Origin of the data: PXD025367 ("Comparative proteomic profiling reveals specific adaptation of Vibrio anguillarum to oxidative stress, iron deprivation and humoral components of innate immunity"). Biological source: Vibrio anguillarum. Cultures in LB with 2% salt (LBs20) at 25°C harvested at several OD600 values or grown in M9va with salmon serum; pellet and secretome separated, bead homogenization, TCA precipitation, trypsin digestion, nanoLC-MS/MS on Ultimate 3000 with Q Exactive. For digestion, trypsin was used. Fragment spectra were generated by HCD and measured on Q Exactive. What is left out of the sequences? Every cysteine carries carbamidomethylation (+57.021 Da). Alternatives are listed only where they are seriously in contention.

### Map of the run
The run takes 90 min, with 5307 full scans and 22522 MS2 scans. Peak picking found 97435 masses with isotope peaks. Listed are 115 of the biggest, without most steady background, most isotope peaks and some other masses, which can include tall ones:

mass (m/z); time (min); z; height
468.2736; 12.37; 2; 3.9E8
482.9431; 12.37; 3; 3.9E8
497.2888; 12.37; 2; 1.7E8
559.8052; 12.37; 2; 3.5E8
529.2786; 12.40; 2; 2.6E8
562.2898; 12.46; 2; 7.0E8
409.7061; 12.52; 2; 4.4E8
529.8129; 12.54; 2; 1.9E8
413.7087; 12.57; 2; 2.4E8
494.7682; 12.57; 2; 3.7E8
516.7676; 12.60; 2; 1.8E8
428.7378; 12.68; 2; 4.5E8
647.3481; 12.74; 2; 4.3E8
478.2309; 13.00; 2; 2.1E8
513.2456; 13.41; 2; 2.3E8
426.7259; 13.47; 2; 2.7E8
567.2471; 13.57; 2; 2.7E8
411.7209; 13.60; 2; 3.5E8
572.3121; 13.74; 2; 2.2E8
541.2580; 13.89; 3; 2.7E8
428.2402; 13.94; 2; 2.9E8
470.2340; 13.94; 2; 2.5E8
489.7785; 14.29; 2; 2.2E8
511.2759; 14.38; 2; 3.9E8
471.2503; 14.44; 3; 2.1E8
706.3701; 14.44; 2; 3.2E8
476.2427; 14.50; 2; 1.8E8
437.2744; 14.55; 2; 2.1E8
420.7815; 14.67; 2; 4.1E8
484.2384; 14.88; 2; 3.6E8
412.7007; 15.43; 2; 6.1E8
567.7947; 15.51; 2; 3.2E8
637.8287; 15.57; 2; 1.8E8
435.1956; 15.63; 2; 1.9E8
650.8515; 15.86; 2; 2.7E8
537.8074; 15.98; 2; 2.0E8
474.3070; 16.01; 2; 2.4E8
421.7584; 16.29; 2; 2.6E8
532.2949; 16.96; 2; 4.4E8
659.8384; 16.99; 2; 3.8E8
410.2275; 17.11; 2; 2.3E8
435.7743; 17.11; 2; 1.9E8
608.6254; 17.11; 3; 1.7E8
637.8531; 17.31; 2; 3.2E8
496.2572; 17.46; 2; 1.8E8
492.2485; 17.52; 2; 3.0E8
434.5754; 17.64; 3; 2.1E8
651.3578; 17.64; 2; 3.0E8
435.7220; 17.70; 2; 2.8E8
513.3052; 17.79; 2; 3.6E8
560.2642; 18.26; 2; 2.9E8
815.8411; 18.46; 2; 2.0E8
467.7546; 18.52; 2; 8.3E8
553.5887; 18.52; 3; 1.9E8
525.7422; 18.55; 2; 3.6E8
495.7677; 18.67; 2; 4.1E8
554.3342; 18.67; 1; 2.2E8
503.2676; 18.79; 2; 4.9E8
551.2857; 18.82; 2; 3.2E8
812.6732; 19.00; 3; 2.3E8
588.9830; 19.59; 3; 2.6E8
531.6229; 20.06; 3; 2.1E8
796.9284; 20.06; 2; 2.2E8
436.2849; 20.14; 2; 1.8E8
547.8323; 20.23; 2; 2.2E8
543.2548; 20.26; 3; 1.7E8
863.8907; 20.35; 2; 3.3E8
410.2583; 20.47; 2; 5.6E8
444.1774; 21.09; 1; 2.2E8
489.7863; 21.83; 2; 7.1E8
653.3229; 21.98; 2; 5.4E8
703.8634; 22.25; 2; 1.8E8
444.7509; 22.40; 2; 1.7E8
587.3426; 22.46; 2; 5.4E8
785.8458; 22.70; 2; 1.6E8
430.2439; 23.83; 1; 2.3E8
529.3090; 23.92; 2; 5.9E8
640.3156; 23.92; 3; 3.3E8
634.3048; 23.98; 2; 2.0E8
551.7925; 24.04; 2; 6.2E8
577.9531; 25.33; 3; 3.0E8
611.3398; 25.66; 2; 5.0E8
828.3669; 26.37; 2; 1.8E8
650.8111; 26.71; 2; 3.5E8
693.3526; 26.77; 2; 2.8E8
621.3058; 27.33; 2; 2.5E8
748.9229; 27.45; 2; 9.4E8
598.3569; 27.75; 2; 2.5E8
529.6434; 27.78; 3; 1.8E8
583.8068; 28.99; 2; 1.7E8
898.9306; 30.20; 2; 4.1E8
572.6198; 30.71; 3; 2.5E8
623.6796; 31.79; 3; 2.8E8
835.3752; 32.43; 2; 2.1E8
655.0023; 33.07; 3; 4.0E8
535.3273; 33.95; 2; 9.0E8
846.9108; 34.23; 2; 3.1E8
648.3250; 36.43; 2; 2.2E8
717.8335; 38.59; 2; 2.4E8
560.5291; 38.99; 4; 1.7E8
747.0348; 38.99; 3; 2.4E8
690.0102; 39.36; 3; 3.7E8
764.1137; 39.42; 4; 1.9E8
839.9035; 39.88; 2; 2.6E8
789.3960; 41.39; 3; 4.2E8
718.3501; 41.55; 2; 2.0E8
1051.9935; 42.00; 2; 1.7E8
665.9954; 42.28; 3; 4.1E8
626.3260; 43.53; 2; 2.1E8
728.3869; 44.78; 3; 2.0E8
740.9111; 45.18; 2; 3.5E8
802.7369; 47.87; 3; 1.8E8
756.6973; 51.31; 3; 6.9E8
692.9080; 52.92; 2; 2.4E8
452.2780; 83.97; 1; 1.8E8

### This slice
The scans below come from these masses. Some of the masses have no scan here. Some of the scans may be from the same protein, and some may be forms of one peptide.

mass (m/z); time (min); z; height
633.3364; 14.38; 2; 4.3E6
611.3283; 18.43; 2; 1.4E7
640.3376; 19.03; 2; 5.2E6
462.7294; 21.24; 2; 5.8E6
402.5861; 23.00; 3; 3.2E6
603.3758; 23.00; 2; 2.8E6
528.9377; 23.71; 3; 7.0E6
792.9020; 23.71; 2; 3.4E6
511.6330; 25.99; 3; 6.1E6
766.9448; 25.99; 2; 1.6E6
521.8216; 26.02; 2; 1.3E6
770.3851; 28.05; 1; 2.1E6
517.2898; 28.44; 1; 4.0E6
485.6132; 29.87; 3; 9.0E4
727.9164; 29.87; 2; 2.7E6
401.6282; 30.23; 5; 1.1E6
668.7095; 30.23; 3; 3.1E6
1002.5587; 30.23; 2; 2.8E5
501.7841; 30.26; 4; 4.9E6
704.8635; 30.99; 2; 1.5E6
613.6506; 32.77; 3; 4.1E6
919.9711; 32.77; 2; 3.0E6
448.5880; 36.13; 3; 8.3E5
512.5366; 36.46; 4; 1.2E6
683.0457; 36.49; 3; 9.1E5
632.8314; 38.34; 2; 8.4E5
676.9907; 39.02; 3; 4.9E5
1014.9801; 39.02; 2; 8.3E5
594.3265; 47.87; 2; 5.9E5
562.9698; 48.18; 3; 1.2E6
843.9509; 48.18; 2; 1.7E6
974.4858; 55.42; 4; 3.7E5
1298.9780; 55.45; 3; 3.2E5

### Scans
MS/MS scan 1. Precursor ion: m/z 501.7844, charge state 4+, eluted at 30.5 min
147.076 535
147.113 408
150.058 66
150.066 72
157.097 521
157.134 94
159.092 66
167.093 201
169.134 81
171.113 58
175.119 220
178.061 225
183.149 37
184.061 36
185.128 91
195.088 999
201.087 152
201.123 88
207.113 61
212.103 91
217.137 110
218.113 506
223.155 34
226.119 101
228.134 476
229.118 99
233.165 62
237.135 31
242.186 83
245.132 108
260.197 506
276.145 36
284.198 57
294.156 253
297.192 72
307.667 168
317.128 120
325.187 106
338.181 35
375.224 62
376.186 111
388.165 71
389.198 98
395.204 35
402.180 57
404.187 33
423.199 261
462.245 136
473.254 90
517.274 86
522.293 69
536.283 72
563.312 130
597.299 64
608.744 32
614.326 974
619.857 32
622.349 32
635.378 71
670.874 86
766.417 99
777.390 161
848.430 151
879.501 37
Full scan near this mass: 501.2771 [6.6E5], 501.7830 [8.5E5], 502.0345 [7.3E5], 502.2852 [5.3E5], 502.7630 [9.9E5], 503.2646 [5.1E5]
Fragment annotation: 147.113 (y1), 167.093 (a2), 195.088 (b2), 212.103 (b4²⁺), 228.134 (int. GGL), 242.186 (y2-H2O), 260.197 (y2), 276.145 (b3-H2O), 294.156 (b3), 325.187 (int. PGGL), 375.224 (y3), 376.186 (int. LFD), 395.204 (a4), 423.199 (b4), 462.245 (int. PGGLH), 522.293 (y4), 536.283 (b5), 563.312 (b11²⁺), 619.857 (b12²⁺), 622.349 (y11²⁺), 635.378 (y5), 670.874 (y12²⁺), 766.417 (y6), 879.501 (y7)
Interpretation: GHVELKPGGLHIMLFDLK (prob. 99%)
From: Copper chaperone PCu(A)C (EAY46_17445, A0ABR9Z8U9)

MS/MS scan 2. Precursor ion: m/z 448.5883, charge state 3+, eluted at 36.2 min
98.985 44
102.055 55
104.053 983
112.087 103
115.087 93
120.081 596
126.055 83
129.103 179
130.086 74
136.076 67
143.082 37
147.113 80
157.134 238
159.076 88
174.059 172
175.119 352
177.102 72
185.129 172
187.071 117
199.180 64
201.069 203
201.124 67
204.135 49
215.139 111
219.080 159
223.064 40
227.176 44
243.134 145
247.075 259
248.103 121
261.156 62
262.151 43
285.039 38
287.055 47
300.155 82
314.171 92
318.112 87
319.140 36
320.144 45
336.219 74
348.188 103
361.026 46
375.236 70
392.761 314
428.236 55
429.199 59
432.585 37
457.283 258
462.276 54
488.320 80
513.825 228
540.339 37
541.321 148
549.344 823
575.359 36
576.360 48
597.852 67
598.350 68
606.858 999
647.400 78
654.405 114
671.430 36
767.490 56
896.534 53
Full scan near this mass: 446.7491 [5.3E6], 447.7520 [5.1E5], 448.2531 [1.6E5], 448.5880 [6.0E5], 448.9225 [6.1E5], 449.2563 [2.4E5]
Fragment annotation: 102.055 (Imm-E), 104.053 (Imm-M), 112.087 (Imm-R-NH3), 157.134 (int. AL-CO), 159.076 (int. DA-CO), 175.119 (y1), 185.129 (int. AL), 187.071 (int. DA), 199.180 (int. LL-CO), 215.139 (int. LE-CO), 219.080 (a2), 227.176 (int. LL), 243.134 (int. LE), 247.075 (b2), 300.155 (int. DAL), 314.171 (int. ALE), 318.112 (b3), 336.219 (y5²⁺), 392.761 (y6²⁺), 428.236 (y3-NH3), 429.199 (int. DALE), 457.283 (y7²⁺), 513.825 (y8²⁺), 540.339 (y9-H2O²⁺), 541.321 (y4-NH3), 549.344 (y9²⁺), 597.852 (y10-H2O²⁺), 598.350 (y10-NH3²⁺), 606.858 (y10²⁺), 654.405 (y5-NH3), 671.430 (y5), 767.490 (y6-NH3), 896.534 (y7-NH3)
Interpretation: MDALELLLNRR (prob. 99%)
From: Putative NAD(P)H nitroreductase (PL14_01825, A0ABD4QQD0)

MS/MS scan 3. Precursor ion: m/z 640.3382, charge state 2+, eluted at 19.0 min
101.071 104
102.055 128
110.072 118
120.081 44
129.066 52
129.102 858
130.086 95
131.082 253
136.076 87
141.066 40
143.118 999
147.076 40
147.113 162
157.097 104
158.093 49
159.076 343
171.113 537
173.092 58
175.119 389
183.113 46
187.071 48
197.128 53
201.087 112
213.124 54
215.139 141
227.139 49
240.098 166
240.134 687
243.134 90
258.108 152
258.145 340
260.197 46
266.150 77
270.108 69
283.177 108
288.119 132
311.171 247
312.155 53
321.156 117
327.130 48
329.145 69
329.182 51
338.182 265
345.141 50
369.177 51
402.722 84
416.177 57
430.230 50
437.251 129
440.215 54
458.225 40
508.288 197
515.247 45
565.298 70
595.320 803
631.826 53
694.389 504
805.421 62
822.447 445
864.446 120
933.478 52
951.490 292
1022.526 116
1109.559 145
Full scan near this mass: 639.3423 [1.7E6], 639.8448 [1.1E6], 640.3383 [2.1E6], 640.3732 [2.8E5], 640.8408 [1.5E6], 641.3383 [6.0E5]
Fragment annotation: 101.071 (Imm-Q), 102.055 (Imm-E), 131.082 (int. SA-CO), 136.076 (Imm-Y), 141.066 (int. SA-H2O), 143.118 (a2), 158.093 (y1-NH3), 159.076 (int. SA), 171.113 (b2), 173.092 (int. AE-CO), 175.119 (y1), 201.087 (int. AE), 240.098 (int. EQ-H2O), 240.134 (b3-H2O), 258.108 (int. EQ), 258.145 (b3), 270.108 (int. SAE-H2O), 288.119 (int. SAE), 311.171 (b4-H2O), 321.156 (y2-NH3), 329.145 (int. AEQ), 329.182 (b4), 338.182 (y2), 402.722 (y7-H2O²⁺), 416.177 (int. SAEQ), 430.230 (a5), 437.251 (y3), 440.215 (b5-H2O), 458.225 (b5), 508.288 (y4), 595.320 (y5), 631.826 (precursor-NH3²⁺), 694.389 (y6), 805.421 (y7-NH3), 822.447 (y7), 933.478 (y8-H2O), 951.490 (y8), 1022.526 (y9), 1109.559 (y10)
Interpretation: GLSAEQVSAVYR (prob. 99%)
From: Phosphate-binding protein (DYL72_16090, A0A191W982)

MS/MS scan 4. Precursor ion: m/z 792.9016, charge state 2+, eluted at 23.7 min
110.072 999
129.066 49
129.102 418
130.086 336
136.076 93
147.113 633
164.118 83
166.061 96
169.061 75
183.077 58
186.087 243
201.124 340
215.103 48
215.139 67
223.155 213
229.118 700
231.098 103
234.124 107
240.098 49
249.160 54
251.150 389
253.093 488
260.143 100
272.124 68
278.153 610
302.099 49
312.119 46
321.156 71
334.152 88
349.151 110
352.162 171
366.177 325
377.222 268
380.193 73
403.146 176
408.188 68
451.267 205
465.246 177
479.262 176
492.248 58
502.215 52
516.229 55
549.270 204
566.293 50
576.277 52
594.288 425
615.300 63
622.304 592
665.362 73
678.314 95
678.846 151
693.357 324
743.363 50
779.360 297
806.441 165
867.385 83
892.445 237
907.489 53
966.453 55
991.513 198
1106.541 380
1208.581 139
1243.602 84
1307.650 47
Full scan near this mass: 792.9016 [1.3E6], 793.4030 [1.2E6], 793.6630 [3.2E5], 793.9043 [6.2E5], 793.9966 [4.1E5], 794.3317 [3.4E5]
Fragment annotation: 110.072 (Imm-H), 129.102 (y1-H2O), 130.086 (y1-NH3), 147.113 (y1), 201.124 (a2), 215.103 (int. DV), 215.139 (int. IT), 223.155 (int. LH-CO), 229.118 (b2), 231.098 (int. TE), 251.150 (int. LH), 253.093 (int. HD), 260.143 (y2-H2O), 272.124 (int. GDV), 278.153 (y2), 302.099 (int. EGD), 352.162 (int. HDV), 366.177 (int. LHD), 377.222 (y3), 380.193 (int. ELH), 403.146 (int. TEGD), 451.267 (a4), 465.246 (int. LHDV), 479.262 (b4), 492.248 (y4), 549.270 (y5), 566.293 (a5), 576.277 (b5-H2O), 594.288 (b5), 622.304 (y11²⁺), 665.362 (a6), 678.314 (y6), 678.846 (y12²⁺), 693.357 (b6), 743.363 (y13²⁺), 779.360 (y7), 806.441 (b7), 892.445 (y8), 907.489 (b8), 991.513 (y9), 1106.541 (y10), 1208.581 (b11), 1243.602 (y11), 1307.650 (b12)
Interpretation: VELHDVITEGDVMK (prob. 99%)
From: Copper chaperone PCu(A)C (EAY46_17445, A0ABR9Z8U9)

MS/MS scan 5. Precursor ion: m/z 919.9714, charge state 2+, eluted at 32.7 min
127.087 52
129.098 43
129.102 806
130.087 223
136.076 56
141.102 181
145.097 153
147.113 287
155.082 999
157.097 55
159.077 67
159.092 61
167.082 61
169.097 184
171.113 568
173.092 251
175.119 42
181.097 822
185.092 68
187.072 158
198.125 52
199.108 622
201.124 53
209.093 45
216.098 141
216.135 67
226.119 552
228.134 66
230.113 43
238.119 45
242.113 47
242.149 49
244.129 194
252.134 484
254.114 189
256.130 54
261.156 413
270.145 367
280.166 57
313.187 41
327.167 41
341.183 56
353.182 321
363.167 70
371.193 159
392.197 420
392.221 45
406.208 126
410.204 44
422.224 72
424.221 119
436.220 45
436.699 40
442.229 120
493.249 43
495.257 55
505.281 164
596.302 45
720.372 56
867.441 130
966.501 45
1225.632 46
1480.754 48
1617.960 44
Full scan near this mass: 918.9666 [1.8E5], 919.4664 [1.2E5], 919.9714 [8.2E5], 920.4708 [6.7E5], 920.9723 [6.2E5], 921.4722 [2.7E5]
Fragment annotation: 129.102 (y1-H2O), 130.087 (y1-NH3), 141.102 (int. AP-CO), 145.097 (a2), 147.113 (y1), 155.082 (b2-H2O), 159.077 (int. SA), 169.097 (int. AP), 171.113 (int. AV), 173.092 (b2), 181.097 (int. PT-H2O), 199.108 (int. PT), 216.098 (int. SQ), 216.135 (a3), 226.119 (b3-H2O), 242.149 (int. QI), 244.129 (b3), 252.134 (int. TAP-H2O), 261.156 (y2), 270.145 (int. TAP), 313.187 (a4), 341.183 (b4), 363.167 (int. FSQ), 371.193 (int. TAPT), 392.197 (y3), 424.221 (b5-H2O), 442.229 (b5), 495.257 (b6-H2O), 505.281 (y4), 596.302 (b7-H2O), 720.372 (y6), 867.441 (y7), 966.501 (y8), 1225.632 (y11), 1480.754 (y14-H2O)
Interpretation: ATAPTATTSAVFSQIMNK (prob. 99%)
From: Copper chaperone PCu(A)C (EAY46_17445, A0ABR9Z8U9)

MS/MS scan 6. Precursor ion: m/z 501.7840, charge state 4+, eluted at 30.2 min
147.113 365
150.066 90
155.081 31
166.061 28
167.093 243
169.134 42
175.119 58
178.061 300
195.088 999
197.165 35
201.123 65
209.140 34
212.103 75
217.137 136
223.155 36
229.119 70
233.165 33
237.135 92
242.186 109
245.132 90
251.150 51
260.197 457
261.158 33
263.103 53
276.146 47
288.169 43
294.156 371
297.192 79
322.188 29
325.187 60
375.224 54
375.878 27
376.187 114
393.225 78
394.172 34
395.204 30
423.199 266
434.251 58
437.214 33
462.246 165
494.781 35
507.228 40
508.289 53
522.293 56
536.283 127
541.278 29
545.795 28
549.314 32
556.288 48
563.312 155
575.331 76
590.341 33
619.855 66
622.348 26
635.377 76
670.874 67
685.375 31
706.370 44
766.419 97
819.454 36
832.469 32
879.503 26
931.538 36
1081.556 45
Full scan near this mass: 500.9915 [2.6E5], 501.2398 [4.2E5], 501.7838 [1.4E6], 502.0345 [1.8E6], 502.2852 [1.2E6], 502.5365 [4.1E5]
The same precursor as scan 1 and at about the same time. Recurring here: scan 1's y2, y3, y4, y5, y6, y7, y11²⁺ and y12²⁺.
Fragment annotation: 147.113 (y1), 155.081 (int. PG), 167.093 (a2), 195.088 (b2), 201.123 (int. VE-CO), 209.140 (int. HV-CO), 212.103 (b4²⁺), 217.137 (int. IM-CO), 223.155 (int. LH-CO), 229.119 (int. VE), 233.165 (int. LF-CO), 237.135 (int. HV), 242.186 (y2-H2O), 245.132 (int. IM), 251.150 (int. LH), 260.197 (y2), 261.158 (int. LF), 263.103 (int. FD), 276.146 (b3-H2O), 294.156 (b3), 325.187 (int. PGGL), 375.224 (y3), 375.878 (b11³⁺), 376.187 (int. LFD), 395.204 (a4), 423.199 (b4), 462.246 (int. PGGLH), 494.781 (b10²⁺), 507.228 (int. MLFD), 508.289 (a5), 522.293 (y4), 536.283 (b5), 563.312 (b11²⁺), 575.331 (int. PGGLHI), 619.855 (b12²⁺), 622.348 (y11²⁺), 635.377 (y5), 670.874 (y12²⁺), 685.375 (b13²⁺), 766.419 (y6), 879.503 (y7)
Interpretation: GHVELKPGGLHIMLFDLK (prob. 99%)
From: Copper chaperone PCu(A)C (EAY46_17445, A0ABR9Z8U9)

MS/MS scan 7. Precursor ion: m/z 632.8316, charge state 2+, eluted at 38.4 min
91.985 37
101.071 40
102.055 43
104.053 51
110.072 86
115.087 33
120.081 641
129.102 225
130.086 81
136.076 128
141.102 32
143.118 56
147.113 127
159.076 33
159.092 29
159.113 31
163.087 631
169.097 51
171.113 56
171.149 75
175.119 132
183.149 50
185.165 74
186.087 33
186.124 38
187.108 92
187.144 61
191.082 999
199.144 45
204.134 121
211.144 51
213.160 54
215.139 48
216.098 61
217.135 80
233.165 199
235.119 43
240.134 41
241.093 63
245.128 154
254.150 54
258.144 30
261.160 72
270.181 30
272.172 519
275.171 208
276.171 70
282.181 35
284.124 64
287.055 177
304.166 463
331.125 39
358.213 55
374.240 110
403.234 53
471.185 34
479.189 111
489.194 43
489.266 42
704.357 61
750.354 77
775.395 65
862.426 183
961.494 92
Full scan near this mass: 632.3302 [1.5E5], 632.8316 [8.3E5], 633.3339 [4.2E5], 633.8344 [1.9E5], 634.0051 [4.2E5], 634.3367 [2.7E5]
Fragment annotation: 120.081 (Imm-F), 129.102 (y1-H2O), 130.086 (y1-NH3), 143.118 (int. VA-CO), 147.113 (y1), 159.076 (int. SA), 163.087 (a1), 171.113 (int. VA), 185.165 (int. IV-CO), 186.087 (int. AN), 186.124 (y2-H2O), 187.108 (y2-NH3), 191.082 (b1), 204.134 (y2), 213.160 (int. IV), 216.098 (int. NT), 258.144 (y3-NH3), 275.171 (y3), 276.171 (a2), 304.166 (b2), 331.125 (int. NTD), 374.240 (y4), 403.234 (b3), 489.266 (y5), 704.357 (y7), 775.395 (y8), 862.426 (y9), 961.494 (y10)
Interpretation: (+43.01)-FIVSANTDVAGK (prob. 90%)
From: Copper chaperone PCu(A)C (EAY46_17445, A0ABR9Z8U9)

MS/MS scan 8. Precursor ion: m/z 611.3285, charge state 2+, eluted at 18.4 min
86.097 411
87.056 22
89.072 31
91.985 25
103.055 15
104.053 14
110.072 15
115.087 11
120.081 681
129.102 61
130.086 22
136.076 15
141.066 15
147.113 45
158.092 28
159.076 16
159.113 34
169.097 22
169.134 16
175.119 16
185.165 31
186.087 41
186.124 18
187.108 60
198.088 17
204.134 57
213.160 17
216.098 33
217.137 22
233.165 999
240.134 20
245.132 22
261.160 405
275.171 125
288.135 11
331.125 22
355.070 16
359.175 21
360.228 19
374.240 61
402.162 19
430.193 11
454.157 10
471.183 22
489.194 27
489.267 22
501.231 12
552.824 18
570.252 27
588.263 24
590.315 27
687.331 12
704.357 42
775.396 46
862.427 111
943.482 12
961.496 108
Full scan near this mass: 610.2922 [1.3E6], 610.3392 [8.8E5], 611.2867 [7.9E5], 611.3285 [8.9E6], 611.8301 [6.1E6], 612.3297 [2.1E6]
Relative to scan 7, the neutral mass is about 43.01 Da lighter. The peaks in common include that scan's y2, y3, y4, y5, y7, y8, y9 and y10. Moved by the same mass: that scan's b2 to 261.160, b3 to 360.228.
Fragment annotation: 86.097 (Imm-L/I), 87.056 (Imm-N), 120.081 (Imm-F), 129.102 (y1-H2O), 130.086 (y1-NH3), 141.066 (int. SA-H2O), 147.113 (y1), 158.092 (int. AN-CO), 159.076 (int. SA), 185.165 (int. IV-CO), 186.087 (int. AN), 186.124 (y2-H2O), 187.108 (y2-NH3), 198.088 (int. NT-H2O), 204.134 (y2), 213.160 (int. IV), 216.098 (int. NT), 233.165 (a2), 261.160 (b2), 275.171 (y3), 331.125 (int. NTD), 360.228 (b3), 374.240 (y4), 402.162 (int. ANTD), 430.193 (int. NTDV), 489.267 (y5), 590.315 (y6), 687.331 (y7-NH3), 704.357 (y7), 775.396 (y8), 862.427 (y9), 943.482 (y10-H2O), 961.496 (y10)
Interpretation: FIVSANTDVAGK (prob. 99%)
From: Copper chaperone PCu(A)C (EAY46_17445, A0ABR9Z8U9)

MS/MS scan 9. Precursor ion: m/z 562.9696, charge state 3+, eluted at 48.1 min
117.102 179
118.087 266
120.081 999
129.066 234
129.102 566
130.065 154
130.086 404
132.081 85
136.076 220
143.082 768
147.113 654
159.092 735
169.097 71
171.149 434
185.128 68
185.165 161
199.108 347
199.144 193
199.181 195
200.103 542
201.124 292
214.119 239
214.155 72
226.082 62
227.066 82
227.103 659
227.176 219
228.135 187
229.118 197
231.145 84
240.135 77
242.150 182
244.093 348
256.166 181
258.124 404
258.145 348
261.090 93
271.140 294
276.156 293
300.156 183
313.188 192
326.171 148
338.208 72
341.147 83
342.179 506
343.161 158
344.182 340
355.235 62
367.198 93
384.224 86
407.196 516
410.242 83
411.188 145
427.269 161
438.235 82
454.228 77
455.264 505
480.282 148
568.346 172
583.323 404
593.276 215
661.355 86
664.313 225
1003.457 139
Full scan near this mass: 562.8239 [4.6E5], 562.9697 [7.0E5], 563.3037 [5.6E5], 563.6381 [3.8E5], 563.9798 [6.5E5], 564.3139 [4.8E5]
Fragment annotation: 129.102 (y1-H2O), 130.086 (y1-NH3), 143.082 (b2), 147.113 (y1), 159.092 (Imm-W), 214.119 (b3), 258.145 (y2-H2O), 271.140 (int. AAQ), 276.156 (y2), 300.156 (int. DLA), 313.188 (int. AQL), 342.179 (b4), 343.161 (int. VQD), 355.235 (int. QLL), 384.224 (int. AAQL), 407.196 (y3), 427.269 (a5), 438.235 (b5-NH3), 455.264 (b5), 568.346 (b6), 593.276 (y4), 664.313 (y5), 1003.457 (y8-NH3)
Interpretation: AAAQLLVQDLAWMEK (prob. 99%)
From: Peptidase (ERJ77_00865, A0AAW4B4Q3)

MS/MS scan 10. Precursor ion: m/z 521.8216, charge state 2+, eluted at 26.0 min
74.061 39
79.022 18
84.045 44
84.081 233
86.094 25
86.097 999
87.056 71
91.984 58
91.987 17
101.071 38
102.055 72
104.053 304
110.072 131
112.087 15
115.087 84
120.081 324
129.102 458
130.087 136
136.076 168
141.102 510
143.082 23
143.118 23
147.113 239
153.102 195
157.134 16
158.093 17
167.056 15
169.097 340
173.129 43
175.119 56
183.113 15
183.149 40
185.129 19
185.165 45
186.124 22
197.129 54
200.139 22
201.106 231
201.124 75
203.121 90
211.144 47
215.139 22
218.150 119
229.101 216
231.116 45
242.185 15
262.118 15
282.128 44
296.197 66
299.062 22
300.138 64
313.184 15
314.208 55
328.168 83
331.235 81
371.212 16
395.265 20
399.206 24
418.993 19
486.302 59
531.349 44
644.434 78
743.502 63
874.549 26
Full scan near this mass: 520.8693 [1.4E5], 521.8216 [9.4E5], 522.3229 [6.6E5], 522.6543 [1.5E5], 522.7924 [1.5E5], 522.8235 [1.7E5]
Fragment annotation: 74.061 (Imm-T), 84.081 (Imm-K-NH3), 86.097 (Imm-L/I), 104.053 (Imm-M), 129.102 (y1-H2O), 130.087 (y1-NH3), 141.102 (a2), 147.113 (y1), 157.134 (int. IA-CO), 169.097 (b2), 185.129 (int. IA), 197.129 (int. IT-H2O), 200.139 (y2-H2O), 201.106 (int. PM-CO), 201.124 (y2-NH3), 203.121 (int. MV-CO), 215.139 (int. IT), 218.150 (y2), 229.101 (int. PM), 231.116 (int. MV), 282.128 (b3-H2O), 300.138 (b3), 314.208 (y3-NH3), 328.168 (int. PMV), 331.235 (y3), 371.212 (a4), 399.206 (b4), 486.302 (y9²⁺), 531.349 (y5), 644.434 (y6), 743.502 (y7), 874.549 (y8)
Interpretation: APMVITVIAK (prob. 99%)
From: Putative NAD(P)H nitroreductase (PL14_01825, A0ABD4QQD0)

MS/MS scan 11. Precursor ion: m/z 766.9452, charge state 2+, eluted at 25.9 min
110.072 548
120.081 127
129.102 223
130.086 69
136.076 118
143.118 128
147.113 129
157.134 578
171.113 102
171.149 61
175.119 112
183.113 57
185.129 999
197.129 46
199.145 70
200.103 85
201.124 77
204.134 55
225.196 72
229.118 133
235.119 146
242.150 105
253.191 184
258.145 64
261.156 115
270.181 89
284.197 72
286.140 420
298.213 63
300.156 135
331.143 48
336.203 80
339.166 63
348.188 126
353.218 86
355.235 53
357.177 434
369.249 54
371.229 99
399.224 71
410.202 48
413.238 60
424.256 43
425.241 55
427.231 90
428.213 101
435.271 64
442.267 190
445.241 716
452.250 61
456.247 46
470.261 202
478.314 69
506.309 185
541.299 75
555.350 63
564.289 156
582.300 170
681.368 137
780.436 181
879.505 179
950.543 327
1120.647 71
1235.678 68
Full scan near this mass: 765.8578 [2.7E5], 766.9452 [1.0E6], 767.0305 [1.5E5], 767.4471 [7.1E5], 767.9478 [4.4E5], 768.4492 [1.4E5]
Fragment annotation: 110.072 (Imm-H), 129.102 (y1-H2O), 130.086 (y1-NH3), 143.118 (int. GI-CO), 147.113 (y1), 157.134 (a2), 171.113 (int. GI), 171.149 (int. VV-CO), 185.129 (b2), 199.145 (int. VV), 201.124 (int. LD-CO), 229.118 (int. LD), 235.119 (int. HP), 242.150 (int. GIA), 261.156 (y2), 270.181 (int. AVV), 284.197 (int. IAV), 286.140 (int. LDG), 298.213 (b3), 300.156 (int. ALD), 336.203 (int. VVH), 348.188 (y3), 357.177 (int. ALDG), 369.249 (int. AVVV), 399.224 (int. LDGI), 413.238 (b4), 427.231 (y4-H2O), 428.213 (y4-NH3), 435.271 (int. VVVH), 442.267 (a5), 445.241 (y4), 452.250 (b5-H2O), 470.261 (b5), 564.289 (y5-H2O), 582.300 (y5), 681.368 (y6), 780.436 (y7), 879.505 (y8), 950.543 (y9), 1120.647 (y11), 1235.678 (y12)
Interpretation: IALDGIAVVVHPSNK (prob. 99%)
From: Phosphate-binding protein (DYL72_16090, A0A191W982)

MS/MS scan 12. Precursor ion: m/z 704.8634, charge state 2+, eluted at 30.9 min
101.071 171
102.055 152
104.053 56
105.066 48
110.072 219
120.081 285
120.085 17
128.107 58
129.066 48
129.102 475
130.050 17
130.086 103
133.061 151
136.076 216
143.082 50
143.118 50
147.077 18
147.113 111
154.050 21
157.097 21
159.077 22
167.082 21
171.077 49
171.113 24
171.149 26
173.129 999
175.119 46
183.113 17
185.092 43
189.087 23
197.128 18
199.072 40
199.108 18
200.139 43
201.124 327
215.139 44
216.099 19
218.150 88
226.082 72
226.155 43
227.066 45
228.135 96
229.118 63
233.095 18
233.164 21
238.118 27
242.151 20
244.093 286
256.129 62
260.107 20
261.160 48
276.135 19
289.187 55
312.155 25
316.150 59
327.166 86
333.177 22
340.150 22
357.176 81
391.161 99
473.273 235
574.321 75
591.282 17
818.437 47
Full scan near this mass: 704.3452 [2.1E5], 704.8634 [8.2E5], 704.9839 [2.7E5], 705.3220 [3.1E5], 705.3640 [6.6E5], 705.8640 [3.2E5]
Fragment annotation: 101.071 (Imm-Q), 104.053 (Imm-M), 120.081 (Imm-F), 129.102 (y1-H2O), 130.086 (y1-NH3), 143.082 (int. AA), 147.113 (y1), 157.097 (int. PS-CO), 159.077 (int. SA), 167.082 (int. PS-H2O), 171.113 (int. TP-CO), 173.129 (a2), 183.113 (b2-H2O), 185.092 (int. PS), 199.108 (int. TP), 200.139 (y2-H2O), 201.124 (b2), 216.099 (int. DQ-CO), 218.150 (y2), 229.118 (int. ID), 233.095 (int. MT), 233.164 (int. FL-CO), 238.118 (int. PSA-H2O), 244.093 (int. DQ), 256.129 (int. PSA), 261.160 (int. FL), 276.135 (int. QF), 289.187 (y3), 316.150 (b3), 327.166 (int. PSAA), 357.176 (int. IDQ), 391.161 (int. DQF), 473.273 (y5), 574.321 (y6), 591.282 (b5), 818.437 (y8)
Interpretation: SIDQFLMTPSAAK (prob. 99%)
From: Peptidase (ERJ77_00865, A0AAW4B4Q3)

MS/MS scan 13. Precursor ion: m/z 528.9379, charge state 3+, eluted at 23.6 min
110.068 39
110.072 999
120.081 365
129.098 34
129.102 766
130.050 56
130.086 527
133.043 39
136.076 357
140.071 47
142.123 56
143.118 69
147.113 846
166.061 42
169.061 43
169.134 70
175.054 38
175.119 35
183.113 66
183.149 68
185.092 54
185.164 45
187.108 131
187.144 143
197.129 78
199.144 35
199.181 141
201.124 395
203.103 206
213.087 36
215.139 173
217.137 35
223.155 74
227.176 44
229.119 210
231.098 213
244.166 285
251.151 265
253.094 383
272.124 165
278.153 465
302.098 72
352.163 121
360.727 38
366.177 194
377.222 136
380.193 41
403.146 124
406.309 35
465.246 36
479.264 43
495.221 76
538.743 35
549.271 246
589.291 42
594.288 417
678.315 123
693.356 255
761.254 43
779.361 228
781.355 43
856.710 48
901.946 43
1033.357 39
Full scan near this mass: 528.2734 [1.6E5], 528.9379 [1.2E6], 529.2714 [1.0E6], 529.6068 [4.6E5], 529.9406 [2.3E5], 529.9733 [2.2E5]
The same neutral mass as scan 4, at another charge and at about the same time. The peaks in common include scan 4's b5, b6, y1, y2, y3, y5, y6 and y7.
Fragment annotation: 110.072 (Imm-H), 129.102 (y1-H2O), 130.086 (y1-NH3), 147.113 (y1), 187.144 (int. IT-CO), 197.129 (int. IT-H2O), 201.124 (a2), 203.103 (int. TE-CO), 213.087 (int. TE-H2O), 215.139 (int. IT), 223.155 (int. LH-CO), 229.119 (b2), 231.098 (int. TE), 251.151 (int. LH), 253.094 (int. HD), 272.124 (int. GDV), 278.153 (y2), 302.098 (int. EGD), 352.163 (int. HDV), 366.177 (int. LHD), 377.222 (y3), 380.193 (int. ELH), 403.146 (int. TEGD), 465.246 (int. LHDV), 479.264 (b4), 495.221 (int. ELHD), 549.271 (y5), 594.288 (b5), 678.315 (y6), 693.356 (b6), 779.361 (y7)
Interpretation: VELHDVITEGDVMK (prob. 99%)
From: Copper chaperone PCu(A)C (EAY46_17445, A0ABR9Z8U9)

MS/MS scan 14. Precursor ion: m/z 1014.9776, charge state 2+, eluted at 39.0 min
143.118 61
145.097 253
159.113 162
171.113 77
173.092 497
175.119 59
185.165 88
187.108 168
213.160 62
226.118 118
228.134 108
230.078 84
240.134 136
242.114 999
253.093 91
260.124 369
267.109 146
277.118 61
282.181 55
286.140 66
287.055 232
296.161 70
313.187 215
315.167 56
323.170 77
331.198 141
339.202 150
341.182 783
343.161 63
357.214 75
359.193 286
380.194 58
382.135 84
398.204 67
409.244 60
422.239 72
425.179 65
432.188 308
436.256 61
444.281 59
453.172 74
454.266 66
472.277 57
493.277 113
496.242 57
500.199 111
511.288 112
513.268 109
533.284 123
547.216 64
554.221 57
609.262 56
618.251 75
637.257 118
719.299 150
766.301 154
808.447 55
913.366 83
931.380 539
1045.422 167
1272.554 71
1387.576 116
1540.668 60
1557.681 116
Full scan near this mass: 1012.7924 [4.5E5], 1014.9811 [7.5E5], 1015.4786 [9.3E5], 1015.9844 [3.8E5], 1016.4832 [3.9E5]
Fragment annotation: 143.118 (int. IG-CO), 145.097 (a2), 159.113 (int. SV-CO), 171.113 (int. IG), 173.092 (b2), 185.165 (int. VI-CO), 187.108 (int. SV), 213.160 (int. VI), 228.134 (int. NL), 230.078 (int. DN), 242.114 (b3-H2O), 253.093 (int. DH), 260.124 (b3), 267.109 (int. HE), 277.118 (y2-H2O), 286.140 (int. GID), 331.198 (a4), 341.182 (b4-H2O), 343.161 (int. IDN), 357.214 (int. SVIG), 359.193 (b4), 382.135 (int. DHE), 425.179 (int. TADH), 432.188 (y3), 444.281 (a5), 453.172 (int. ADHE), 454.266 (b5-H2O), 472.277 (b5), 500.199 (int. PDTAD), 511.288 (b6-H2O), 547.216 (y4), 618.251 (y5), 637.257 (int. PDTADH), 719.299 (y6), 913.366 (y8-H2O), 931.380 (y8), 1045.422 (y9), 1272.554 (y11), 1387.576 (y12), 1540.668 (y14-NH3), 1557.681 (y14)
Interpretation: TASVIGIDNLNPDTADHEF (prob. 99%)
From: Peptidase (ERJ77_00865, A0AAW4B4Q3)

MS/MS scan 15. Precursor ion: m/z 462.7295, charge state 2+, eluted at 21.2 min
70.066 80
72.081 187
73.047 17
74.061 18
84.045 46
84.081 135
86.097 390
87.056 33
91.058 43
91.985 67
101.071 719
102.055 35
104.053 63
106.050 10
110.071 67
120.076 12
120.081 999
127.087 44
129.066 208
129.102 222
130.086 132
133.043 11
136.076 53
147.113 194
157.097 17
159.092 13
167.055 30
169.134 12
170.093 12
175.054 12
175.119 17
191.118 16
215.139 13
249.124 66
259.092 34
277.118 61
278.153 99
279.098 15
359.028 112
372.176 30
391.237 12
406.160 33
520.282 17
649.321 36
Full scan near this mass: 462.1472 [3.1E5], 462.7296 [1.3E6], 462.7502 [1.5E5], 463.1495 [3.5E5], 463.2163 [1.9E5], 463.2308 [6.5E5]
Fragment annotation: 84.045 (Imm-E-H2O), 84.081 (Imm-K-NH3), 86.097 (Imm-L/I), 101.071 (a2), 102.055 (Imm-E), 104.053 (Imm-M), 120.081 (Imm-F), 129.066 (b2), 129.102 (y1-H2O), 130.086 (y1-NH3), 147.113 (y1), 249.124 (int. FE-CO), 259.092 (int. EE), 277.118 (int. FE), 278.153 (y2), 372.176 (int. EEI), 391.237 (y3), 406.160 (int. FEE), 520.282 (y4), 649.321 (y5)
Interpretation: GAFEEIMK (prob. 99%)
From: Phosphate-binding protein (DYL72_16090, A0A191W982)

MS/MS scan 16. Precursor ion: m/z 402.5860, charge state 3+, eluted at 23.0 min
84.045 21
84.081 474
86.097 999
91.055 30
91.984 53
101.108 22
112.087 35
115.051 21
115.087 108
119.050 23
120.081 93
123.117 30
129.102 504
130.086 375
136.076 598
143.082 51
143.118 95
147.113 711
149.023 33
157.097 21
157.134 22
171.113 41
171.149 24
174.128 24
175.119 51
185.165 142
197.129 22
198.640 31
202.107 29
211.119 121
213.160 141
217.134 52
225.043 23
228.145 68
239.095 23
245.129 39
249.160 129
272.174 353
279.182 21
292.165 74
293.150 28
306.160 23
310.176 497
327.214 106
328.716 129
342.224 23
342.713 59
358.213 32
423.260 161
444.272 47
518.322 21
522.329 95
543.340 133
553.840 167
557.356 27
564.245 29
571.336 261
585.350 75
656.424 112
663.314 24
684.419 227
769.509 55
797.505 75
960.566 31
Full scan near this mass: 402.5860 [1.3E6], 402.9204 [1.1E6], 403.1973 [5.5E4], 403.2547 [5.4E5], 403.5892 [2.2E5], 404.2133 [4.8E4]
Fragment annotation: 84.081 (Imm-K-NH3), 86.097 (Imm-L/I), 101.108 (Imm-K), 112.087 (Imm-R-NH3), 120.081 (Imm-F), 129.102 (y1-H2O), 130.086 (y1-NH3), 136.076 (Imm-Y), 143.118 (a2), 147.113 (y1), 171.113 (b2), 185.165 (int. LV-CO), 213.160 (int. LV), 217.134 (int. PF-CO), 228.145 (int. AR), 245.129 (int. PF), 292.165 (y2-H2O), 293.150 (y2-NH3), 310.176 (y2), 327.214 (b3), 342.713 (b6²⁺), 358.213 (int. PFL), 423.260 (y3), 518.322 (y8²⁺), 522.329 (y4), 543.340 (a5), 553.840 (y9²⁺), 571.336 (b5), 656.424 (a6), 684.419 (b6)
Interpretation: VARPFLVLYK (prob. 99%)
From: Phosphate-binding protein (DYL72_16090, A0A191W982)

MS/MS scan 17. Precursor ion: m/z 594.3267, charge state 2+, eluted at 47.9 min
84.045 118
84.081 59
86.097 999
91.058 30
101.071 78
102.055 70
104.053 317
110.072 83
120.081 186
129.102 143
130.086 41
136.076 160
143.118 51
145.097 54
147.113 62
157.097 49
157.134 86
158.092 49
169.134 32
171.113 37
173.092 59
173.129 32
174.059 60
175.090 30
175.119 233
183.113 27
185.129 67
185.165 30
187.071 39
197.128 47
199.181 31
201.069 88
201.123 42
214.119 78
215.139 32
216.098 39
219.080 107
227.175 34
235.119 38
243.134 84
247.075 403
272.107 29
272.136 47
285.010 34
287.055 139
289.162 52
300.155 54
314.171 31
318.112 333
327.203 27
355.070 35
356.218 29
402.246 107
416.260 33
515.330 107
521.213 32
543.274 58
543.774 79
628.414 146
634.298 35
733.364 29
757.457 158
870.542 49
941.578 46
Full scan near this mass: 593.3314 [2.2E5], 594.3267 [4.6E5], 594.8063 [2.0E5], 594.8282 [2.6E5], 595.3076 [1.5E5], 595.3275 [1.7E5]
Against scan 2, the neutral mass is about 156.10 Da lighter. The peaks in common include that scan's b2, b3 and y1. Shifted by that mass: scan 2's y5 to 515.330 (y4 here).
Fragment annotation: 84.045 (Imm-E-H2O), 86.097 (Imm-L/I), 102.055 (Imm-E), 104.053 (Imm-M), 157.134 (int. AL-CO), 158.092 (y1-NH3), 175.119 (y1), 185.129 (int. AL), 187.071 (int. DA), 199.181 (int. LL-CO), 215.139 (int. LE-CO), 219.080 (a2), 227.175 (int. LL), 243.134 (int. LE), 247.075 (b2), 272.136 (y2-NH3), 289.162 (y2), 300.155 (int. DAL), 314.171 (int. ALE), 318.112 (b3), 356.218 (int. LEL), 402.246 (y3), 515.330 (y4), 628.414 (y5), 757.457 (y6), 870.542 (y7), 941.578 (y8)
Interpretation: MDALELLLNR (prob. 99%)
From: Putative NAD(P)H nitroreductase (PL14_01825, A0ABD4QQD0)

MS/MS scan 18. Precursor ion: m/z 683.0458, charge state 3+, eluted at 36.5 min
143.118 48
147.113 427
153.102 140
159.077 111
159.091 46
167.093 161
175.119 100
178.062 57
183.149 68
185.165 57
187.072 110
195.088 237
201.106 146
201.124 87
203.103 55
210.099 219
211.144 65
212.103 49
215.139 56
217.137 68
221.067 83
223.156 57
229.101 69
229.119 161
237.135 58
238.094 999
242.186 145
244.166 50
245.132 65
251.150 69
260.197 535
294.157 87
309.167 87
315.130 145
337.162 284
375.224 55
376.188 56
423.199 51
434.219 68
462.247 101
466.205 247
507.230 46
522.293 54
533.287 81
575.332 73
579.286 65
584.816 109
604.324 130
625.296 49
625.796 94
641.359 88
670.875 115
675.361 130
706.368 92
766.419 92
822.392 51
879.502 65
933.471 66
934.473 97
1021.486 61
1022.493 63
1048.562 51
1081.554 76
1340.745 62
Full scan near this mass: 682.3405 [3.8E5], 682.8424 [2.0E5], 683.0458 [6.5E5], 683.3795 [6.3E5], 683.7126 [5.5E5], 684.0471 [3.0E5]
Against scan 1, the neutral mass is about 43.01 Da heavier. The peaks in common include that scan's y1, y2, y3, y4, y6, y7 and y12²⁺. Shifted by that mass, divided by the ion's charge: that scan's b2 to 238.094, b3 to 337.162, b4 to 466.205, b5 to 579.286, b11²⁺ to 584.816.
Fragment annotation: 147.113 (y1), 201.124 (int. VE-CO), 210.099 (a2), 212.103 (int. PGG), 217.137 (int. IM-CO), 223.156 (int. LH-CO), 229.119 (int. VE), 237.135 (int. HV), 238.094 (b2), 242.186 (y2-H2O), 245.132 (int. IM), 251.150 (int. LH), 260.197 (y2), 309.167 (a3), 337.162 (b3), 375.224 (y3), 376.188 (int. LFD), 462.247 (int. PGGLH), 466.205 (b4), 507.230 (int. MLFD), 522.293 (y4), 575.332 (int. PGGLHI), 579.286 (b5), 584.816 (b11²⁺), 641.359 (b12²⁺), 670.875 (y12²⁺), 766.419 (y6), 879.502 (y7), 1340.745 (y12)
Interpretation: (+43.01)-GHVELKPGGLHIMLFDLK (prob. 85%)
From: Copper chaperone PCu(A)C (EAY46_17445, A0ABR9Z8U9)

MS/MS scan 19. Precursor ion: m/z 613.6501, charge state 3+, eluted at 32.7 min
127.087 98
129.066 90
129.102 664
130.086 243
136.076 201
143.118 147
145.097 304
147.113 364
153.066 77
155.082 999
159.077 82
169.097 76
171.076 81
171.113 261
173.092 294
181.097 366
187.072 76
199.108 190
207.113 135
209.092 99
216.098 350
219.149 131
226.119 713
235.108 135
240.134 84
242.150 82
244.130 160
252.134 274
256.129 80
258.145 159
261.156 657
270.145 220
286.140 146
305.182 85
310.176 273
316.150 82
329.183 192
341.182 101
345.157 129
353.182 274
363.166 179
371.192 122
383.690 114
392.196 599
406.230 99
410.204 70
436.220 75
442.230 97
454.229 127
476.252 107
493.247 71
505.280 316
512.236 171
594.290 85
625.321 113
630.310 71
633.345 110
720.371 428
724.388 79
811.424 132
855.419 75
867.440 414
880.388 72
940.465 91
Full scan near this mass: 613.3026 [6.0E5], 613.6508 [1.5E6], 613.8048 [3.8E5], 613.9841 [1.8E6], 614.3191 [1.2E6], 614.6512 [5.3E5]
Same neutral mass as scan 5, in a different charge state and at about the same time. Recurring here: that scan's b4, b5, y1, y2, y3, y4, y6 and y7.
Fragment annotation: 129.102 (y1-H2O), 130.086 (y1-NH3), 143.118 (int. AV-CO), 145.097 (a2), 147.113 (y1), 155.082 (b2-H2O), 159.077 (int. SA), 169.097 (int. AP), 171.113 (int. AV), 173.092 (b2), 181.097 (int. PT-H2O), 199.108 (int. PT), 207.113 (int. FS-CO), 216.098 (int. SQ), 226.119 (b3-H2O), 235.108 (int. FS), 240.134 (int. SAV-H2O), 242.150 (int. QI), 244.130 (b3), 252.134 (int. TAP-H2O), 258.145 (int. SAV), 261.156 (y2), 270.145 (int. TAP), 329.183 (int. SQI), 341.182 (b4), 345.157 (int. FSQ-H2O), 363.166 (int. FSQ), 371.192 (int. TAPT), 392.196 (y3), 442.230 (b5), 476.252 (int. FSQI), 505.280 (y4), 633.345 (y5), 720.371 (y6), 855.419 (b10-H2O), 867.440 (y7)
Interpretation: ATAPTATTSAVFSQIMNK (prob. 99%)
From: Copper chaperone PCu(A)C (EAY46_17445, A0ABR9Z8U9)

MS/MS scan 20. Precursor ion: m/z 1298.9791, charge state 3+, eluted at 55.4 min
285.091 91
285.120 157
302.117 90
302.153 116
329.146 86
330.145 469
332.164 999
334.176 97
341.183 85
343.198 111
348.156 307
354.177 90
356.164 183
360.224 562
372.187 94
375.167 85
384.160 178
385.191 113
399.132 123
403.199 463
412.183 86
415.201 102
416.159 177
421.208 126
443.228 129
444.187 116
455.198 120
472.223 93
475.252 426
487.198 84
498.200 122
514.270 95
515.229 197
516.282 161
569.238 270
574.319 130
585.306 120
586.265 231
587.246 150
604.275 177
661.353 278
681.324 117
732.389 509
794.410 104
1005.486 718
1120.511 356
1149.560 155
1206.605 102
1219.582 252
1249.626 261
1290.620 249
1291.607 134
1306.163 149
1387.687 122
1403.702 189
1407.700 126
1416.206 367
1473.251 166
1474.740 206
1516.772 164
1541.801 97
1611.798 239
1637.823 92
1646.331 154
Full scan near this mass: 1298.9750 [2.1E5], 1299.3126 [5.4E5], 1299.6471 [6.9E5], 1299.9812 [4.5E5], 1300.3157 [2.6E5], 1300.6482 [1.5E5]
Fragment annotation: 302.153 (int. MVA), 329.146 (int. VDN), 330.145 (int. PYS-H2O), 332.164 (b3), 334.176 (int. IGY), 343.198 (y3-NH3), 348.156 (int. PYS), 360.224 (y3), 372.187 (int. VASN), 375.167 (int. NPY), 385.191 (b4-H2O), 403.199 (b4), 415.201 (y8-H2O²⁺), 421.208 (int. YSIG), 472.223 (b5-H2O), 475.252 (y4), 574.319 (y5), 586.265 (b6-H2O), 587.246 (b6-NH3), 604.275 (b6), 661.353 (y6), 681.324 (int. PYSIGY), 732.389 (y7), 1005.486 (y10), 1120.511 (y11), 1149.560 (y23²⁺), 1219.582 (y12), 1249.626 (y25²⁺), 1290.620 (y13), 1306.163 (y26²⁺), 1387.687 (y27²⁺), 1403.702 (y14), 1407.700 (y28-NH3²⁺), 1416.206 (y28²⁺), 1474.740 (y15), 1611.798 (y16), 1637.823 (y32-NH3²⁺), 1646.331 (y32²⁺)
Interpretation: TMVASNPYSIGYISLGTVDNTVHALAVDGTDASVDNVK (prob. 99%)
From: Phosphate-binding protein (DYL72_16090, A0A191W982)

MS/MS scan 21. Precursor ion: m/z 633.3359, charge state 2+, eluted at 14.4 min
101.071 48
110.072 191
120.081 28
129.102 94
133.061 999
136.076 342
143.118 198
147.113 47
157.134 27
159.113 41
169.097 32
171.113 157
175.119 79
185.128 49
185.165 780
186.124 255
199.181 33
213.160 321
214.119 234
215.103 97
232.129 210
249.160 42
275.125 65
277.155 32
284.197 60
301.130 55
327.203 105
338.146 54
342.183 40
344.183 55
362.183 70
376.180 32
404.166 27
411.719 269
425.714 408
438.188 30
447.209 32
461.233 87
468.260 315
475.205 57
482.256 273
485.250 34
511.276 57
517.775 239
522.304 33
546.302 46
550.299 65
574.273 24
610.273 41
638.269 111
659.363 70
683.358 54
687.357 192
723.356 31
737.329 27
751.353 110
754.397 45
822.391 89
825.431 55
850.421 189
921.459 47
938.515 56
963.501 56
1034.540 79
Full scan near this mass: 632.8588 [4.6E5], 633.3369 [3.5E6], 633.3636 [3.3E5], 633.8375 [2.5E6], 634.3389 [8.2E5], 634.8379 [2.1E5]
Fragment annotation: 110.072 (Imm-H), 133.061 (y1), 136.076 (Imm-Y), 143.118 (int. VA-CO), 157.134 (int. IA-CO), 171.113 (int. VA), 185.128 (int. IA), 185.165 (a2), 213.160 (b2), 215.103 (y2-NH3), 232.129 (y2), 249.160 (int. YI-CO), 275.125 (int. HH), 277.155 (int. YI), 284.197 (b3), 301.130 (int. HY), 338.146 (int. AEH), 344.183 (b6²⁺), 404.166 (int. EHH), 425.714 (b7²⁺), 438.188 (int. HHY), 475.205 (int. AEHH), 482.256 (b8²⁺), 485.250 (int. HYIA), 517.775 (b9²⁺), 522.304 (a5), 550.299 (b5), 659.363 (a6), 687.357 (b6), 850.421 (b7), 963.501 (b8), 1034.540 (b9)
Interpretation: LVAEHHYIAVN (prob. 99%)
From: Phosphate-binding protein (DYL72_16090, A0A191W982)
Likely co-fragmented peptide: NVIIAAHGNSLR (2+, m/z 632.86): 175.119 (y1), 214.119 (b2), 327.203 (b3), 546.302 (y5), 683.358 (y6), 754.397 (y7), 825.431 (y8), 938.515 (y9)

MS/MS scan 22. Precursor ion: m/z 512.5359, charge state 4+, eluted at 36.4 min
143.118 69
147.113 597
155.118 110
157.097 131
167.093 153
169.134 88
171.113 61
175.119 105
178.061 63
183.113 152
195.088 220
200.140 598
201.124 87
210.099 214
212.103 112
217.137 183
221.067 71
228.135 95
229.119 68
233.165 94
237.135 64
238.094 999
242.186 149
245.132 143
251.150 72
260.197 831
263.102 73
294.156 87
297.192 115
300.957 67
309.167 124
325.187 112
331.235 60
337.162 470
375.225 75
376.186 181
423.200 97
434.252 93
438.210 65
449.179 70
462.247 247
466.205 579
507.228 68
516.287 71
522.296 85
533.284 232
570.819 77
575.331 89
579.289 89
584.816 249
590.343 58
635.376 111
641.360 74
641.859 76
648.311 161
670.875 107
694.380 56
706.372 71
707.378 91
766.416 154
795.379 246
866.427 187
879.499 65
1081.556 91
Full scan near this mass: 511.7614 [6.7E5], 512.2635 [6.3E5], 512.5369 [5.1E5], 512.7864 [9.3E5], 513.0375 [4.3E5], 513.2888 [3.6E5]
The same neutral mass as scan 18, at another charge and at about the same time. Recurring here: scan 18's b12²⁺, y1, y2, y3, y4, y6, y7 and y12²⁺.
Fragment annotation: 143.118 (int. GL-CO), 147.113 (y1), 171.113 (int. GL), 201.124 (int. VE-CO), 210.099 (a2), 212.103 (int. PGG), 217.137 (int. IM-CO), 228.135 (int. GGL), 229.119 (int. VE), 237.135 (int. HV), 238.094 (b2), 242.186 (y2-H2O), 245.132 (int. IM), 251.150 (int. LH), 260.197 (y2), 263.102 (int. FD), 309.167 (a3), 325.187 (int. PGGL), 337.162 (b3), 375.225 (y3), 376.186 (int. LFD), 438.210 (a4), 462.247 (int. PGGLH), 466.205 (b4), 507.228 (int. MLFD), 516.287 (b10²⁺), 522.296 (y4), 575.331 (int. PGGLHI), 579.289 (b5), 584.816 (b11²⁺), 635.376 (y5), 641.360 (b12²⁺), 641.859 (b12²⁺ M+1), 670.875 (y12²⁺), 707.378 (b6), 766.416 (y6), 879.499 (y7)
Interpretation: (+43.01)-GHVELKPGGLHIMLFDLK (prob. 90%)
From: Copper chaperone PCu(A)C (EAY46_17445, A0ABR9Z8U9)

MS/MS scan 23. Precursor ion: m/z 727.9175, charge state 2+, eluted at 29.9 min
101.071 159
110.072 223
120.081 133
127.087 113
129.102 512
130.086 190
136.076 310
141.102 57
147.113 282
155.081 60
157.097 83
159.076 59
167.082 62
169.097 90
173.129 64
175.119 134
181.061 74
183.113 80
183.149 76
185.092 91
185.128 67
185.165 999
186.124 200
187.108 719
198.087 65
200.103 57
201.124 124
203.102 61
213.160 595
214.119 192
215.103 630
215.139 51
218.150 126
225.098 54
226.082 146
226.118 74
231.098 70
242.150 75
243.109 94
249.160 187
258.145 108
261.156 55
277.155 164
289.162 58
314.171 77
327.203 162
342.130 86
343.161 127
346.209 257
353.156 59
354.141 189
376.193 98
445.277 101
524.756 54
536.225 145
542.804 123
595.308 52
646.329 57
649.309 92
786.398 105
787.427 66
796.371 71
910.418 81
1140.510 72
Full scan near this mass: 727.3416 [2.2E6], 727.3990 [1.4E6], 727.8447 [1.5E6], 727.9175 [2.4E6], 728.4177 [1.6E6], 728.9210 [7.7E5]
Fragment annotation: 101.071 (Imm-Q), 129.102 (y1-H2O), 130.086 (y1-NH3), 147.113 (y1), 185.165 (a2), 213.160 (b2), 258.145 (y2-NH3), 343.161 (int. LND), 346.209 (y3), 445.277 (y4), 542.804 (y10²⁺), 787.427 (y7)
Interpretation: VLTGPSLNDLVAQK (prob. 90%)
From: Peptidase (ERJ77_00865, A0AAW4B4Q3)
Likely co-fragmented peptide: DVVTENFLCSGGR (2+, m/z 727.34): 175.119 (y1), 215.103 (b2), 289.162 (y3), 314.171 (b3), 376.193 (y4), 536.225 (y5), 649.309 (y6), 910.418 (y8), 1140.510 (y10)

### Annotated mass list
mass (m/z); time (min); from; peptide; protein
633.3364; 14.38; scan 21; LVAEHHYIAVN; Phosphate-binding protein (A0A191W982)
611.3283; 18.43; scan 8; FIVSANTDVAGK; Copper chaperone PCu(A)C (A0ABR9Z8U9)
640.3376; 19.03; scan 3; GLSAEQVSAVYR; Phosphate-binding protein (A0A191W982)
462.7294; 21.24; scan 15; GAFEEIMK; Phosphate-binding protein (A0A191W982)
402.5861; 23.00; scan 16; VARPFLVLYK; Phosphate-binding protein (A0A191W982)
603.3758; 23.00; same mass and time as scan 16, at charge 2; VARPFLVLYK; Phosphate-binding protein (A0A191W982)
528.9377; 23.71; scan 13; VELHDVITEGDVMK; Copper chaperone PCu(A)C (A0ABR9Z8U9)
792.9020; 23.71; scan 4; VELHDVITEGDVMK; Copper chaperone PCu(A)C (A0ABR9Z8U9)
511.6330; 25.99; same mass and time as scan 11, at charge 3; IALDGIAVVVHPSNK; Phosphate-binding protein (A0A191W982)
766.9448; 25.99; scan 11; IALDGIAVVVHPSNK; Phosphate-binding protein (A0A191W982)
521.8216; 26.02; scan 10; APMVITVIAK; Putative NAD(P)H nitroreductase (A0ABD4QQD0)
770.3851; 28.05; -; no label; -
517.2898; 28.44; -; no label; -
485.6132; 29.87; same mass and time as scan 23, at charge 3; VLTGPSLNDLVAQK; Peptidase (A0AAW4B4Q3)
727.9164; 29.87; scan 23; VLTGPSLNDLVAQK; Peptidase (A0AAW4B4Q3)
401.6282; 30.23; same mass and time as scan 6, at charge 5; GHVELKPGGLHIMLFDLK; Copper chaperone PCu(A)C (A0ABR9Z8U9)
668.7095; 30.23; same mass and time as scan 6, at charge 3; GHVELKPGGLHIMLFDLK; Copper chaperone PCu(A)C (A0ABR9Z8U9)
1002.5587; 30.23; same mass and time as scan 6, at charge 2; GHVELKPGGLHIMLFDLK; Copper chaperone PCu(A)C (A0ABR9Z8U9)
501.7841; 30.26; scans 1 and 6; GHVELKPGGLHIMLFDLK; Copper chaperone PCu(A)C (A0ABR9Z8U9)
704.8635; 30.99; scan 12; SIDQFLMTPSAAK; Peptidase (A0AAW4B4Q3)
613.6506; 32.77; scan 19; ATAPTATTSAVFSQIMNK; Copper chaperone PCu(A)C (A0ABR9Z8U9)
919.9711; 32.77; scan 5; ATAPTATTSAVFSQIMNK; Copper chaperone PCu(A)C (A0ABR9Z8U9)
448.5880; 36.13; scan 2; MDALELLLNRR; Putative NAD(P)H nitroreductase (A0ABD4QQD0)
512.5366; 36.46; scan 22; (+43.01)-GHVELKPGGLHIMLFDLK; Copper chaperone PCu(A)C (A0ABR9Z8U9)
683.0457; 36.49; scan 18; (+43.01)-GHVELKPGGLHIMLFDLK; Copper chaperone PCu(A)C (A0ABR9Z8U9)
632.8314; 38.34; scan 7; (+43.01)-FIVSANTDVAGK; Copper chaperone PCu(A)C (A0ABR9Z8U9)
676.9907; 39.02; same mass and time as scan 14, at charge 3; TASVIGIDNLNPDTADHEF; Peptidase (A0AAW4B4Q3)
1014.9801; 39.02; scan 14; TASVIGIDNLNPDTADHEF; Peptidase (A0AAW4B4Q3)
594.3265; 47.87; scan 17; MDALELLLNR; Putative NAD(P)H nitroreductase (A0ABD4QQD0)
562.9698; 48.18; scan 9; AAAQLLVQDLAWMEK; Peptidase (A0AAW4B4Q3)
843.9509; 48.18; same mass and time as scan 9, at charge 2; AAAQLLVQDLAWMEK; Peptidase (A0AAW4B4Q3)
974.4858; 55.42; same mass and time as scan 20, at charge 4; TMVASNPYSIGYISLGTVDNTVHALAVDGTDASVDNVK; Phosphate-binding protein (A0A191W982)
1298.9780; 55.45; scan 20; TMVASNPYSIGYISLGTVDNTVHALAVDGTDASVDNVK; Phosphate-binding protein (A0A191W982)

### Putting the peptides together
- Scans 1, 4, 5, 6, 7, 8, 13, 18, 19 and 22: 4 peptides of Copper chaperone PCu(A)C (EAY46_17445, A0ABR9Z8U9). These scans cover residues 32-49, 55-80 and 93-110 of its 147 residues.
- Scans 2, 10 and 17: 3 peptides of Putative NAD(P)H nitroreductase (PL14_01825, A0ABD4QQD0). These scans cover residues 1-11 and 86-95 of its 182 residues.
- Scans 3, 11, 15, 16, 20 and 21: 6 peptides of Phosphate-binding protein (DYL72_16090, A0A191W982). These scans cover residues 96-110, 113-124, 153-160, 188-225, 231-240 and 263-273 of its 273 residues.
- Scans 9, 12, 14 and 23: 4 peptides of Peptidase (ERJ77_00865, A0AAW4B4Q3). These scans cover residues 57-69, 221-235, 324-337 and 402-420 of its 420 residues.